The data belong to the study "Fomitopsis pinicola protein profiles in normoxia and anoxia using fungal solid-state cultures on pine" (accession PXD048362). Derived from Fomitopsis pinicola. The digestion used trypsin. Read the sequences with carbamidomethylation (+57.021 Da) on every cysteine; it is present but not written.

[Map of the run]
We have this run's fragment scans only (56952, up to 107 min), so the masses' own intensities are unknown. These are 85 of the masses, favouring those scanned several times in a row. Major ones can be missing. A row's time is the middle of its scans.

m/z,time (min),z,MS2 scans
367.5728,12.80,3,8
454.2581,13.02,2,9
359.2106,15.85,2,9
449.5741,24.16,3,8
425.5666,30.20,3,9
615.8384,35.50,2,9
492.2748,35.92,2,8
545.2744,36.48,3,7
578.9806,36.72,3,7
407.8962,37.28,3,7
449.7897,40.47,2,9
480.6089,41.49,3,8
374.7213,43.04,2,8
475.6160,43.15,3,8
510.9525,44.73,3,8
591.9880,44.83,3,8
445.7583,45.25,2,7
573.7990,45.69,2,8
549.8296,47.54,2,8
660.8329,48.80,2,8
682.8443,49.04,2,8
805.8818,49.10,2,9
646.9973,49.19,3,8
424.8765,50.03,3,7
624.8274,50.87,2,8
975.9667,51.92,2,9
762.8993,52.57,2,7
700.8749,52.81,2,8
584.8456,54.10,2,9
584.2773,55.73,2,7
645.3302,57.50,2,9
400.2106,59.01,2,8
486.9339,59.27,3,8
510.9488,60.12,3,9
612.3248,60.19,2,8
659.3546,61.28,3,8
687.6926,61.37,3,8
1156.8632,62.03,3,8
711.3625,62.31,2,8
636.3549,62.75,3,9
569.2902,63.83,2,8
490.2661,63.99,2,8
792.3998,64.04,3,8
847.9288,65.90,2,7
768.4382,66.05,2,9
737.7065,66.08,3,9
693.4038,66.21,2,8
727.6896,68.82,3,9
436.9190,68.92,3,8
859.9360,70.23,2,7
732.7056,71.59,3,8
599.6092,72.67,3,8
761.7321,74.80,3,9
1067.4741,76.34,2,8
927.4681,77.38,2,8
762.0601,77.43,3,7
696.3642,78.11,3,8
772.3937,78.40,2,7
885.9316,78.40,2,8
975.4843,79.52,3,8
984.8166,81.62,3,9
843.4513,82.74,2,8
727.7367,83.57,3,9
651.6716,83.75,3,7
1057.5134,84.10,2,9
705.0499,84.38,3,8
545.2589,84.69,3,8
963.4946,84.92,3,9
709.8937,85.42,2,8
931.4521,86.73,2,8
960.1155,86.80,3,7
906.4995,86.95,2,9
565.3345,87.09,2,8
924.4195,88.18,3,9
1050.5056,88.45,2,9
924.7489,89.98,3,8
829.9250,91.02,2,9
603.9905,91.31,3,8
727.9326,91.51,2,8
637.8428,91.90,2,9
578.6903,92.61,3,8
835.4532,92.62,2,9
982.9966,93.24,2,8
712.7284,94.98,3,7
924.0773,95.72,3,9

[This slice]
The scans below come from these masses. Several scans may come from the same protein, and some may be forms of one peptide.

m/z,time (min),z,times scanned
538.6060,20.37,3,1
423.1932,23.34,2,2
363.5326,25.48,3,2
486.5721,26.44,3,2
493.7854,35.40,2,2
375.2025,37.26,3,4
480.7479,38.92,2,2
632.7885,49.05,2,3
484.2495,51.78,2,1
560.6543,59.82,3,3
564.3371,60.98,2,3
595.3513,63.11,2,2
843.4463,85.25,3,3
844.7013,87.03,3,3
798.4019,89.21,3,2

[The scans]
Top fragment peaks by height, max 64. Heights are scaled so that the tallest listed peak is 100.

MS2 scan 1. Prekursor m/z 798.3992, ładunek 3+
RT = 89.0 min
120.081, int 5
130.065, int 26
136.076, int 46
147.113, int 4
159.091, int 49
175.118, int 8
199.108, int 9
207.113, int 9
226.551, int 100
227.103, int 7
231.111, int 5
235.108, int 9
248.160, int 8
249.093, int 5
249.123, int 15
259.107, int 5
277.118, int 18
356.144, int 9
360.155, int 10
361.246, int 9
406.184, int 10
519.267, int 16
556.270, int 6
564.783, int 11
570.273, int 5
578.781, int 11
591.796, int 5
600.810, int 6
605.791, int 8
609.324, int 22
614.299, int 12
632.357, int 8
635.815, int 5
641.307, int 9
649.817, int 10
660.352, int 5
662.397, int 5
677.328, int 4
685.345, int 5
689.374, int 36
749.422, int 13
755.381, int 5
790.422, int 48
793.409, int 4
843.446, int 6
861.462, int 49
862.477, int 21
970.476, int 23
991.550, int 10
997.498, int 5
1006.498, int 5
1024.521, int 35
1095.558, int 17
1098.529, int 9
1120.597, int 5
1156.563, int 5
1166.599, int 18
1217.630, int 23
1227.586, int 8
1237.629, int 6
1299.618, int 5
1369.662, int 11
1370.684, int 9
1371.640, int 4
Leading candidate: YGINHGLTNWAAAYATGLLCAR - 99%
Fragment matches: [(175.118, "y1"), (406.184, "y3"), (519.267, "y4"), (632.357, "y5"), (689.374, "y6"), (790.422, "y7"), (861.462, "y8"), (1024.521, "y9"), (1095.558, "y10"), (1166.599, "y11"), (1237.629, "y12"), (755.381, "b7"), (970.476, "b9"), (1156.563, "b10"), (578.781, "b10(2+)"), (1227.586, "b11"), (614.299, "b11(2+)"), (649.817, "b12(2+)"), (1369.662, "b13"), (685.345, "b13(2+)"), (843.446, "y8-H2O"), (1006.498, "y9-H2O"), (570.273, "b10-NH3(2+)"), (605.791, "b11-NH3(2+)"), (641.307, "b12-NH3(2+)"), (207.113, "int. AY-CO"), (235.108, "int. AY"), (136.076, "imm(Y)"), (159.091, "imm(W)")]
Looks chimeric with: EFTPEEISAMVLTK, 2+, precursor 797.91. Ions: y1 147.113, y2 248.160, b2 277.118, y3 361.246, y7 749.422, y9 991.550, y10 1120.597

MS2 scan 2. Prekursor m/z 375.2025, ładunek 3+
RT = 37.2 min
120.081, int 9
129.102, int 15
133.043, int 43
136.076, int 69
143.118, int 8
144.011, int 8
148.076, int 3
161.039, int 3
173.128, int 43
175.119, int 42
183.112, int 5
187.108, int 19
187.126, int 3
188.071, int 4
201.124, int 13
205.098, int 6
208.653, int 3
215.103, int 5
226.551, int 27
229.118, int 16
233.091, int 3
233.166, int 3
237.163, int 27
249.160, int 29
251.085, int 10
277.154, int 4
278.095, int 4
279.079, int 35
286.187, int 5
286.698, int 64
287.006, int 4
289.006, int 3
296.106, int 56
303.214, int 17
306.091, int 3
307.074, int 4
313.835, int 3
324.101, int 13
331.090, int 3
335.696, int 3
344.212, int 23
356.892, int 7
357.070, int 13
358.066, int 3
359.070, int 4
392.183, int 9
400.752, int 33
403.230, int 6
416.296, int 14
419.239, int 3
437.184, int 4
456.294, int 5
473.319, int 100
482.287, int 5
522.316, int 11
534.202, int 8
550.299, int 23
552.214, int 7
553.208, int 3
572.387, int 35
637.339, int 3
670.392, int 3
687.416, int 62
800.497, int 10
Leading candidate: CYLDVGLKR - 99%
Fragment matches: [(175.119, "y1"), (303.214, "y2"), (416.296, "y3"), (208.653, "y3(2+)"), (473.319, "y4"), (237.163, "y4(2+)"), (572.387, "y5"), (286.698, "y5(2+)"), (687.416, "y6"), (344.212, "y6(2+)"), (800.497, "y7"), (400.752, "y7(2+)"), (482.287, "y8(2+)"), (324.101, "b2"), (437.184, "b3"), (552.214, "b4"), (286.187, "y2-NH3"), (456.294, "y4-NH3"), (670.392, "y6-NH3"), (335.696, "y6-NH3(2+)"), (306.091, "b2-H2O"), (534.202, "b4-H2O"), (133.043, "a1"), (296.106, "a2"), (187.108, "int. DV-CO"), (201.124, "int. LD-CO"), (215.103, "int. DV"), (229.118, "int. LD"), (249.160, "int. YL-CO"), (277.154, "int. YL"), (392.183, "int. YLD"), (136.076, "imm(Y)")]

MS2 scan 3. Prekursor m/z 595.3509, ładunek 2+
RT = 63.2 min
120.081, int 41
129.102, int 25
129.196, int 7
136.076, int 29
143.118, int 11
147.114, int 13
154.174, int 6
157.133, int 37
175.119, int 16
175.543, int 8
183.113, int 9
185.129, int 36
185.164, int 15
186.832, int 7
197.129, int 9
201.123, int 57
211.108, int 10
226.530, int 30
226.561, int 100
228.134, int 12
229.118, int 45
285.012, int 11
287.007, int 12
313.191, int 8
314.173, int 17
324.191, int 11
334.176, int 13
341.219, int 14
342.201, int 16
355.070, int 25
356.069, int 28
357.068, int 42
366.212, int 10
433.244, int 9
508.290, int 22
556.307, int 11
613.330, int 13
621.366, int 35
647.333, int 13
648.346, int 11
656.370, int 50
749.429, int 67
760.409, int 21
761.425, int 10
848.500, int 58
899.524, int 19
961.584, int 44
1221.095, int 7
Leading candidate: EVIVQIVYAR - 99%
Fragment matches: [(175.119, "y1"), (508.290, "y4"), (621.366, "y5"), (749.429, "y6"), (848.500, "y7"), (961.584, "y8"), (229.118, "b2"), (342.201, "b3"), (211.108, "b2-H2O"), (324.191, "b3-H2O"), (201.123, "a2"), (334.176, "int. VYA"), (341.219, "int. IVQ"), (136.076, "imm(Y)")]

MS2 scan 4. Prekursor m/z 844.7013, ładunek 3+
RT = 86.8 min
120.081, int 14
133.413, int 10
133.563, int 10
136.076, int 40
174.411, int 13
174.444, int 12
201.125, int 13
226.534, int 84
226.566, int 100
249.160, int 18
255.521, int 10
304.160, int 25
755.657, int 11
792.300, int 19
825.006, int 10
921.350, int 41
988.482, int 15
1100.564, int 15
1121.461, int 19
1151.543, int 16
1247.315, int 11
Leading candidate: YIFGGHIAEYMESLEEEDDER - 90%
Fragment matches: [(304.160, "y2"), (792.300, "y6"), (921.350, "y7"), (1121.461, "y9"), (988.482, "b9"), (1151.543, "b10"), (249.160, "a2"), (201.125, "int. SL"), (120.081, "imm(F)"), (136.076, "imm(Y)")]

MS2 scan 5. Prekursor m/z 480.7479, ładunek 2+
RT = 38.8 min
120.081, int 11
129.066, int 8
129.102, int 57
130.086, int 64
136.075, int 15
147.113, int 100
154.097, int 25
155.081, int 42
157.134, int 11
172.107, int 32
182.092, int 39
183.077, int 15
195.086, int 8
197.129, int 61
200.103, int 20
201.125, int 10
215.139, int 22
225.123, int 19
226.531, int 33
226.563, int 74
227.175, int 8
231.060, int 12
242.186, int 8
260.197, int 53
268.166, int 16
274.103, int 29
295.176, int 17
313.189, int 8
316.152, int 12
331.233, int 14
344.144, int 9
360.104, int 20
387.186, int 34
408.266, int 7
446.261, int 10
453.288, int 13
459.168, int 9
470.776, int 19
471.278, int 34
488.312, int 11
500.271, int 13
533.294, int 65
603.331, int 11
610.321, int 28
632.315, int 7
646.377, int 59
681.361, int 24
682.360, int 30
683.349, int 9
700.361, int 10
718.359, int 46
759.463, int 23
Leading candidate: ELDDEVLK - 98%
Fragment matches: [(147.113, "y1"), (260.197, "y2"), (488.312, "y4"), (603.331, "y5"), (718.359, "y6"), (129.102, "y1-H2O"), (130.086, "y1-NH3"), (242.186, "y2-H2O"), (471.278, "y4-NH3"), (700.361, "y6-H2O"), (225.123, "b2-H2O"), (215.139, "a2"), (344.144, "int. LDD"), (360.104, "int. DDE")]
Looks chimeric with: QAILSDAIK, 2+, precursor 479.78. Ions: b2 200.103, b3 313.189, y3 331.233, y4 446.261, y5 533.294, y6 646.377, y7 759.463

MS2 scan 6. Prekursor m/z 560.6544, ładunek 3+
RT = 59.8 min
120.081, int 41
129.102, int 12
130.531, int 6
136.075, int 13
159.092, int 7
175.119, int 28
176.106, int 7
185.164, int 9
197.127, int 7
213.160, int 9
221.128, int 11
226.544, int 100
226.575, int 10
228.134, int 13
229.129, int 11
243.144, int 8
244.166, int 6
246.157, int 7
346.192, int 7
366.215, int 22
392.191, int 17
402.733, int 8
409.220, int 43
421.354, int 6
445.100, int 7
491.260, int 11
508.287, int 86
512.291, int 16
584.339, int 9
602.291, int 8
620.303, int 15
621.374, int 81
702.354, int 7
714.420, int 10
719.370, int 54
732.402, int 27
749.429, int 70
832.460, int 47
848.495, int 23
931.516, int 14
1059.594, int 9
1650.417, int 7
Compared with scan 3, the neutral mass is about 490.25 Da heavier. The peaks in common include that scan's y1, y4, y5, y6 and y7. Moved by the same mass: that scan's b2 to 719.370 (b6 here), b3 to 832.460 (b7 here).
Leading candidate: FTNKEVIVQIVYAR - 99%
Fragment matches: [(175.119, "y1"), (246.157, "y2"), (409.220, "y3"), (508.287, "y4"), (621.374, "y5"), (749.429, "y6"), (848.495, "y7"), (491.260, "b4"), (620.303, "b5"), (719.370, "b6"), (832.460, "b7"), (931.516, "b8"), (229.129, "y2-NH3"), (392.191, "y3-NH3"), (732.402, "y6-NH3"), (602.291, "b5-H2O"), (221.128, "a2"), (185.164, "int. VI-CO"), (213.160, "int. VI"), (228.134, "int. VQ"), (243.144, "int. NK"), (120.081, "imm(F)"), (136.075, "imm(Y)")]

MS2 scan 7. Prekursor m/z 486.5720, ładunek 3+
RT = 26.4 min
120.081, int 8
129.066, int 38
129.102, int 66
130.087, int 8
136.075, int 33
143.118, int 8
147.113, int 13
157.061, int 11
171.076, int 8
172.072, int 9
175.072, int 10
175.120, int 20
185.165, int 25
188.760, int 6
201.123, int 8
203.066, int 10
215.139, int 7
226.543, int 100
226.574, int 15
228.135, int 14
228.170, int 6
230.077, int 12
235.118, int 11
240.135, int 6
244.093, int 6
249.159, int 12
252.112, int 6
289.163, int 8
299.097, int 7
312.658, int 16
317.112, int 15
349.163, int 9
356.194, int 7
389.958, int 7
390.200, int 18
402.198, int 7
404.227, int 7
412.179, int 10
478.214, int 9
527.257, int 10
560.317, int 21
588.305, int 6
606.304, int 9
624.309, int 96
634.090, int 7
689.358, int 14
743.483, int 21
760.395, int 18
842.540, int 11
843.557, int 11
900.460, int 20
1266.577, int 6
Leading candidate: GASDGGIYIPHNEK - 90%
Fragment matches: [(147.113, "y1"), (390.200, "y3"), (527.257, "y4"), (624.309, "y5"), (312.658, "y5(2+)"), (900.460, "y7"), (129.066, "b2"), (129.102, "y1-H2O"), (130.087, "y1-NH3"), (606.304, "y5-H2O"), (228.135, "int. GGI"), (230.077, "int. DGG"), (349.163, "int. PHN"), (136.075, "imm(Y)")]

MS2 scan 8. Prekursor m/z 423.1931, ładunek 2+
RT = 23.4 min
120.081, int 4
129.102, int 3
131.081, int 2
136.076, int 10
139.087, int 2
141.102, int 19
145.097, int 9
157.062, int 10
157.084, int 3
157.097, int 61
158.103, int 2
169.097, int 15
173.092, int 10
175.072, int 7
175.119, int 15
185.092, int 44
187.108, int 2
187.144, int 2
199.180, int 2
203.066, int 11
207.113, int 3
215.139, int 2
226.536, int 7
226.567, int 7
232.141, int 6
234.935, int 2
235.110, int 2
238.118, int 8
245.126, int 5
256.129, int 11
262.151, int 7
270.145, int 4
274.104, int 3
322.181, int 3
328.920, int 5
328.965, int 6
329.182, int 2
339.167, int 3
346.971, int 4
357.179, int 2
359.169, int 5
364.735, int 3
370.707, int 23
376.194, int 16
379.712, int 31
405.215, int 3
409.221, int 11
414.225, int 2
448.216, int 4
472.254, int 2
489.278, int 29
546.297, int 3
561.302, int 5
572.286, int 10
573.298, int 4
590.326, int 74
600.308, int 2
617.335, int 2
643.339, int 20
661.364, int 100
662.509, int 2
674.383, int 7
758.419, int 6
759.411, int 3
Leading candidate: SDAYFSR - 90%
Fragment matches: [(175.119, "y1"), (262.151, "y2"), (409.221, "y3"), (572.286, "y4"), (203.066, "b2"), (274.104, "b3"), (245.126, "y2-NH3"), (175.072, "a2"), (120.081, "imm(F)"), (136.076, "imm(Y)")]

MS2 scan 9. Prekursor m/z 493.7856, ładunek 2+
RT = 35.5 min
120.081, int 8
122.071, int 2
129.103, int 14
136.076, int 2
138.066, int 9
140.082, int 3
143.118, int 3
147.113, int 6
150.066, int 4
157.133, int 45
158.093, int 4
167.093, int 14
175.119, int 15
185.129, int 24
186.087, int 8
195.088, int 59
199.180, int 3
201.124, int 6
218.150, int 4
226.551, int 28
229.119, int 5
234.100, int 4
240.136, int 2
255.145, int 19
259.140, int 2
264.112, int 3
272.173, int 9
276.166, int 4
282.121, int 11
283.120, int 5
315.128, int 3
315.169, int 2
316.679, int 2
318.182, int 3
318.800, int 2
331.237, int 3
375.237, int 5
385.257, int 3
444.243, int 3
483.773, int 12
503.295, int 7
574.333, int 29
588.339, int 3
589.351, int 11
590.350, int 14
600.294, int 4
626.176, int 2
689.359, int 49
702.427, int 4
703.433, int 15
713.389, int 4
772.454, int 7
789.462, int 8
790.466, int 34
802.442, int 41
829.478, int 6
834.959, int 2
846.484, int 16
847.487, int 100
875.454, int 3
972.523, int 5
Leading candidate: ALIDAQVTR - 99%
Fragment matches: [(175.119, "y1"), (276.166, "y2"), (375.237, "y3"), (503.295, "y4"), (574.333, "y5"), (689.359, "y6"), (802.442, "y7"), (185.129, "b2"), (158.093, "y1-NH3"), (259.140, "y2-NH3"), (157.133, "a2"), (315.128, "int. DAQ")]
Looks chimeric with: HGSLGFLPR, 2+, precursor 492.27. Ions: b2 195.088, y2 272.173, b3 282.121, y3 385.257, y5 589.351, y6 702.427, y7 789.462, y8 846.484

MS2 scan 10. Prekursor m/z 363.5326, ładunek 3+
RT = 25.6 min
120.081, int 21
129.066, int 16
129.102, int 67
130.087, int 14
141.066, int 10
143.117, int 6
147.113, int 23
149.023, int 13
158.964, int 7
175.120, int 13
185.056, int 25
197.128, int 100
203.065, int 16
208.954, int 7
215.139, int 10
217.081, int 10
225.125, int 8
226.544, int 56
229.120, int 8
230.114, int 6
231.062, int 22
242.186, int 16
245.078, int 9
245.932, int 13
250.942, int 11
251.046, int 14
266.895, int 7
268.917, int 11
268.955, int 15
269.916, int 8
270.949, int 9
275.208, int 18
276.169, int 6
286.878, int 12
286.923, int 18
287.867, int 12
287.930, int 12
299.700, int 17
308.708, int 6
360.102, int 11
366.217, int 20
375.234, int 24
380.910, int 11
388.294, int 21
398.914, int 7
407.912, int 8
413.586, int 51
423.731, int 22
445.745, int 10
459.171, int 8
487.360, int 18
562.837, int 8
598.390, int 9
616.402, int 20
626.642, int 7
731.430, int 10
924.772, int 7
Compared with scan 5, the neutral mass is about 128.09 Da heavier. The peaks in common include that scan's y1. Shifted by that mass: scan 5's y2 to 388.294 (y3 here), y4 to 616.402 (y5 here), y5 to 731.430 (y6 here).
Leading candidate: ELDDEVLKK - 99%
Fragment matches: [(147.113, "y1"), (275.208, "y2"), (388.294, "y3"), (487.360, "y4"), (616.402, "y5"), (308.708, "y5(2+)"), (731.430, "y6"), (366.217, "y6(2+)"), (423.731, "y7(2+)"), (129.102, "y1-H2O"), (130.087, "y1-NH3"), (598.390, "y5-H2O"), (299.700, "y5-H2O(2+)"), (225.125, "b2-H2O"), (215.139, "a2"), (360.102, "int. DDE"), (459.171, "int. DDEV")]

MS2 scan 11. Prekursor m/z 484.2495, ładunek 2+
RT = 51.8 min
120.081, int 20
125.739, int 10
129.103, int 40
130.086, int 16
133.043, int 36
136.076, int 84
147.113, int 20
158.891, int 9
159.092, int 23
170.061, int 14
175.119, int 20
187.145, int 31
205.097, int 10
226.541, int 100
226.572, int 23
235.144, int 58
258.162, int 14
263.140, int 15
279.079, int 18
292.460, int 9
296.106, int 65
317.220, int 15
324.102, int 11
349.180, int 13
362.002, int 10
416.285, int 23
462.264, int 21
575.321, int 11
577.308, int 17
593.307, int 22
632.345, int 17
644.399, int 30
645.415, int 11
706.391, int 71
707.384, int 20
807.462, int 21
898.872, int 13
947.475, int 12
Compared with scan 2, the neutral mass is about 156.10 Da lighter. Recurring here: scan 2's b2. Moved by the same mass: that scan's y2 to 147.113 (y1 here), y4 to 317.220 (y3 here), y5 to 416.285 (y4 here), y7 to 644.399 (y6 here).
Leading candidate: CYLDVGLK - 99%
Fragment matches: [(147.113, "y1"), (317.220, "y3"), (416.285, "y4"), (644.399, "y6"), (807.462, "y7"), (324.102, "b2"), (129.103, "y1-H2O"), (130.086, "y1-NH3"), (133.043, "a1"), (296.106, "a2"), (136.076, "imm(Y)")]

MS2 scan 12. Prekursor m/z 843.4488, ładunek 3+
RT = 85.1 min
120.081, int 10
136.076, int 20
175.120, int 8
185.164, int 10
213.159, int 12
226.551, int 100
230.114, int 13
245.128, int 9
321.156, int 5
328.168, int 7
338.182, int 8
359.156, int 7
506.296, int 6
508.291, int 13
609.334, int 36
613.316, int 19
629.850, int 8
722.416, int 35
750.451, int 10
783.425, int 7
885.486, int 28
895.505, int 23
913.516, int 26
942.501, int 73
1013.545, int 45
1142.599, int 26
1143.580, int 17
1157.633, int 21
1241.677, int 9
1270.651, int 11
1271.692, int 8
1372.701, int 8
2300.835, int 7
Leading candidate: IVLLHSSYPFTQEAGYLTAVYR - 90%
Fragment matches: [(175.120, "y1"), (338.182, "y2"), (508.291, "y4"), (609.334, "y5"), (722.416, "y6"), (885.486, "y7"), (942.501, "y8"), (1013.545, "y9"), (1142.599, "y10"), (1270.651, "y11"), (213.159, "b2"), (750.451, "b7"), (913.516, "b8"), (1157.633, "b10"), (629.850, "b11(2+)"), (321.156, "y2-NH3"), (895.505, "b8-H2O"), (185.164, "a2"), (230.114, "int. TQ"), (245.128, "int. PF"), (359.156, "int. TQE"), (120.081, "imm(F)"), (136.076, "imm(Y)")]

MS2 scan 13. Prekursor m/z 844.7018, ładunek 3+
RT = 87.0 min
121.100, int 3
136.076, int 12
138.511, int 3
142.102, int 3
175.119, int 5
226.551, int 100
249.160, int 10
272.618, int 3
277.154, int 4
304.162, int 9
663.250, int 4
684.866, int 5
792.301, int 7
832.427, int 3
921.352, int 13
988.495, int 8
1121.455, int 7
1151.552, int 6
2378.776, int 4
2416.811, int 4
The same precursor as scan 4 and at about the same time. Shared peaks include that scan's b9, b10, y2, y6 and y9.
Leading candidate: YIFGGHIAEYMESLEEEDDER - 90%
Fragment matches: [(175.119, "y1"), (304.162, "y2"), (792.301, "y6"), (1121.455, "y9"), (277.154, "b2"), (988.495, "b9"), (1151.552, "b10"), (249.160, "a2"), (136.076, "imm(Y)")]

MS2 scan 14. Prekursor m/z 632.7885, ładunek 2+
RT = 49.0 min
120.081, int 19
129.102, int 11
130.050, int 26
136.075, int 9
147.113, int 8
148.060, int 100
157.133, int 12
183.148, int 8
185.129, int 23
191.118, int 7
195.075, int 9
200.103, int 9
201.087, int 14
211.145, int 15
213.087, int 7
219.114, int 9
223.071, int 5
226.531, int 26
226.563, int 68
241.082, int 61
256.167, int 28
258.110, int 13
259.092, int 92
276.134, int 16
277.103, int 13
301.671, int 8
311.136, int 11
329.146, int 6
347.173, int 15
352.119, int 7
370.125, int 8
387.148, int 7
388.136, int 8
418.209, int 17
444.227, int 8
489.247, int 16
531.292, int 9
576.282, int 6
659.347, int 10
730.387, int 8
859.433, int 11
Leading candidate: IAAFQAGAEEEE - 99%
Fragment matches: [(148.060, "y1"), (277.103, "y2"), (185.129, "b2"), (256.167, "b3"), (531.292, "b5"), (659.347, "b7"), (730.387, "b8"), (859.433, "b9"), (130.050, "y1-H2O"), (259.092, "y2-H2O"), (388.136, "y3-H2O"), (157.133, "a2"), (191.118, "int. AF-CO"), (200.103, "int. QA"), (201.087, "int. AE"), (219.114, "int. AF"), (258.110, "int. GAE"), (276.134, "int. FQ"), (329.146, "int. AGAE"), (347.173, "int. AFQ"), (387.148, "int. GAEE"), (418.209, "int. AAFQ"), (120.081, "imm(F)")]

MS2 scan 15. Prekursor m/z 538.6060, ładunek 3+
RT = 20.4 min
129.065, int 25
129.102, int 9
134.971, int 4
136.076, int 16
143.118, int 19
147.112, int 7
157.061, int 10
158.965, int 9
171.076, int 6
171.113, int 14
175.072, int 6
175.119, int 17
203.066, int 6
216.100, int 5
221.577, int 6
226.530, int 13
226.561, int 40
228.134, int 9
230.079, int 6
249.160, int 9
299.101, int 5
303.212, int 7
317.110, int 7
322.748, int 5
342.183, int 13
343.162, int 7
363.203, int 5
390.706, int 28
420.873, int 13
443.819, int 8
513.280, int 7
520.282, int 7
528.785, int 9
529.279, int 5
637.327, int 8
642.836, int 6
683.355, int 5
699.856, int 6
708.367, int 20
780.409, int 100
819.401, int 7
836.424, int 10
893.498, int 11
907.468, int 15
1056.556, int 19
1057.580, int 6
Compared with scan 7, the neutral mass is about 156.10 Da heavier. The peaks in common include scan 7's b2. Shifted by that mass, divided by the ion's charge: scan 7's y1 to 303.212 (y2 here), y4 to 683.355 (y5 here), y5 to 780.409 (y6 here), y5(2+) to 390.706 (y6(2+) here), y7 to 1056.556 (y8 here).
Leading candidate: GASDGGIYIPHNEKR - 99%
Fragment matches: [(175.119, "y1"), (303.212, "y2"), (683.355, "y5"), (342.183, "y5(2+)"), (780.409, "y6"), (390.706, "y6(2+)"), (893.498, "y7"), (1056.556, "y8"), (528.785, "y8(2+)"), (699.856, "y12(2+)"), (129.065, "b2"), (216.100, "b3"), (529.279, "y4-NH3"), (143.118, "int. GI-CO"), (171.113, "int. GI"), (175.072, "int. SD-CO"), (203.066, "int. SD"), (228.134, "int. GGI"), (230.079, "int. DGG"), (317.110, "int. SDGG"), (343.162, "int. DGGI"), (136.076, "imm(Y)")]

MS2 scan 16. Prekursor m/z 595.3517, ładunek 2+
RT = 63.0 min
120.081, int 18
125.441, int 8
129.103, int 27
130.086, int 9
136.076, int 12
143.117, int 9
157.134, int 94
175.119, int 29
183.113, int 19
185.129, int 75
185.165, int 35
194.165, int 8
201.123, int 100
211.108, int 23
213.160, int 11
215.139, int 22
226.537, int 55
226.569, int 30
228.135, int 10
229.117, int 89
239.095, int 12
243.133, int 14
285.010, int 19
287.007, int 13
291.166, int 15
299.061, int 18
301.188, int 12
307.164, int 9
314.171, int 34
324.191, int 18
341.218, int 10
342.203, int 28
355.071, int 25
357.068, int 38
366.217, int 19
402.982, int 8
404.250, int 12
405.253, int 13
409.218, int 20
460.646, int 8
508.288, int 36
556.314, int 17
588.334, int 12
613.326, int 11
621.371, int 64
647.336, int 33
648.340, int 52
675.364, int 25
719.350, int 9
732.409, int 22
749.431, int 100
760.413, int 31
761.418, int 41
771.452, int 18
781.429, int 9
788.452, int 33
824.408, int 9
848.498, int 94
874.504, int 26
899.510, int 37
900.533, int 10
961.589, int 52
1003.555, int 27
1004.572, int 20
The same precursor as scan 3 and at about the same time. The peaks in common include that scan's b2, b3, y1, y4, y5, y6, y7 and y8.
Leading candidate: EVIVQIVYAR - 99%
Fragment matches: [(175.119, "y1"), (409.218, "y3"), (508.288, "y4"), (621.371, "y5"), (749.431, "y6"), (848.498, "y7"), (961.589, "y8"), (229.117, "b2"), (342.203, "b3"), (732.409, "y6-NH3"), (211.108, "b2-H2O"), (324.191, "b3-H2O"), (201.123, "a2"), (341.218, "int. IVQ"), (136.076, "imm(Y)")]
Looks chimeric with: RPLIYAGAGVLSSSLGPK, 3+, precursor 596.01. Ions: y3 301.188, y6 588.334, y7 675.364, b7 771.452, y8 788.452, b9 899.510

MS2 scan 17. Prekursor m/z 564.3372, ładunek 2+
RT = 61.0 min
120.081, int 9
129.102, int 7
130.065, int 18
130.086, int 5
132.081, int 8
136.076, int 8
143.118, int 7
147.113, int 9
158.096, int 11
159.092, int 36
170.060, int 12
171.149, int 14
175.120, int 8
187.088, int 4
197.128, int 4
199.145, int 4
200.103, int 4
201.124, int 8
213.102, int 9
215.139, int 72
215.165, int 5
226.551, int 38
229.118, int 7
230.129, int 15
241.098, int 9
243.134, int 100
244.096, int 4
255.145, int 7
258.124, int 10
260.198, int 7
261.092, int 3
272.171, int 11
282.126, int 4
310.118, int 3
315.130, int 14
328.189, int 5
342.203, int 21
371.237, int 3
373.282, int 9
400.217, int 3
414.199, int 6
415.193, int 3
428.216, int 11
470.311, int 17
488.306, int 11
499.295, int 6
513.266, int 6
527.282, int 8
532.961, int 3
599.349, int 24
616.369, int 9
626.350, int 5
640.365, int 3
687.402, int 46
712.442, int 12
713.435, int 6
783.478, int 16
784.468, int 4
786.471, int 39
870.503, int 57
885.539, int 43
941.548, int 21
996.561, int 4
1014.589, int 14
Leading candidate: IEVVAQDILK - 99%
Fragment matches: [(147.113, "y1"), (260.198, "y2"), (373.282, "y3"), (488.306, "y4"), (616.369, "y5"), (687.402, "y6"), (786.471, "y7"), (885.539, "y8"), (1014.589, "y9"), (243.134, "b2"), (342.203, "b3"), (640.365, "b6"), (129.102, "y1-H2O"), (130.086, "y1-NH3"), (599.349, "y5-NH3"), (996.561, "y9-H2O"), (215.139, "a2"), (171.149, "int. VV-CO"), (199.145, "int. VV"), (200.103, "int. AQ"), (201.124, "int. EV-CO"), (229.118, "int. EV"), (315.130, "int. AQD"), (328.189, "int. EVV"), (414.199, "int. VAQD"), (428.216, "int. AQDI")]

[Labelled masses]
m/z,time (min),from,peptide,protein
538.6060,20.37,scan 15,GASDGGIYIPHNEKR,Large ribosomal subunit protein uL18 C-terminal eukaryotes domain-containing protein (S8EHU1)
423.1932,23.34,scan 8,SDAYFSR,Large ribosomal subunit protein uL18 C-terminal eukaryotes domain-containing protein (S8EHU1)
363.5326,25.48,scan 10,ELDDEVLKK,Large ribosomal subunit protein uL18 C-terminal eukaryotes domain-containing protein (S8EHU1)
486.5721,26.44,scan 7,GASDGGIYIPHNEK,Large ribosomal subunit protein uL18 C-terminal eukaryotes domain-containing protein (S8EHU1)
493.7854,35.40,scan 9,ALIDAQVTR,Amidohydrolase-related domain-containing protein (S8DWF2)
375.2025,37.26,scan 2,CYLDVGLKR,Large ribosomal subunit protein uL18 C-terminal eukaryotes domain-containing protein (S8EHU1)
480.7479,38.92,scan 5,ELDDEVLK,Large ribosomal subunit protein uL18 C-terminal eukaryotes domain-containing protein (S8EHU1)
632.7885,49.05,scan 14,IAAFQAGAEEEE,Large ribosomal subunit protein uL18 C-terminal eukaryotes domain-containing protein (S8EHU1)
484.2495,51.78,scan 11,CYLDVGLK,Large ribosomal subunit protein uL18 C-terminal eukaryotes domain-containing protein (S8EHU1)
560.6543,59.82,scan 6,FTNKEVIVQIVYAR,Large ribosomal subunit protein uL18 C-terminal eukaryotes domain-containing protein (S8EHU1)
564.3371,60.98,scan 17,IEVVAQDILK,Amidohydrolase-related domain-containing protein (S8DWF2)
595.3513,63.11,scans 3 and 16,EVIVQIVYAR,Large ribosomal subunit protein uL18 C-terminal eukaryotes domain-containing protein (S8EHU1)
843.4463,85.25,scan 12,IVLLHSSYPFTQEAGYLTAVYR,Amidohydrolase-related domain-containing protein (S8DWF2)
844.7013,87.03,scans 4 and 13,YIFGGHIAEYMESLEEEDDER,Large ribosomal subunit protein uL18 C-terminal eukaryotes domain-containing protein (S8EHU1)
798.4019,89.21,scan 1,YGINHGLTNWAAAYATGLLCAR,Large ribosomal subunit protein uL18 C-terminal eukaryotes domain-containing protein (S8EHU1)

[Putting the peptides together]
- Scans 1, 2, 3, 4, 5, 6, 7, 8, 10, 11, 13, 14, 15 and 16: 12 peptides of Large ribosomal subunit protein uL18 C-terminal eukaryotes domain-containing protein (FOMPIDRAFT_1022326, S8EHU1, Fomitopsis schrenkii). These scans cover residues 9-15, 55-68, 86-107, 146-154, 167-181, 191-220 and 289-300 of its 300 residues.
- Scans 9, 12 and 17: 3 peptides of Amidohydrolase-related domain-containing protein (FOMPIDRAFT_1062698, S8DWF2, Fomitopsis schrenkii). These scans cover residues 145-163 and 292-313 of its 414 residues.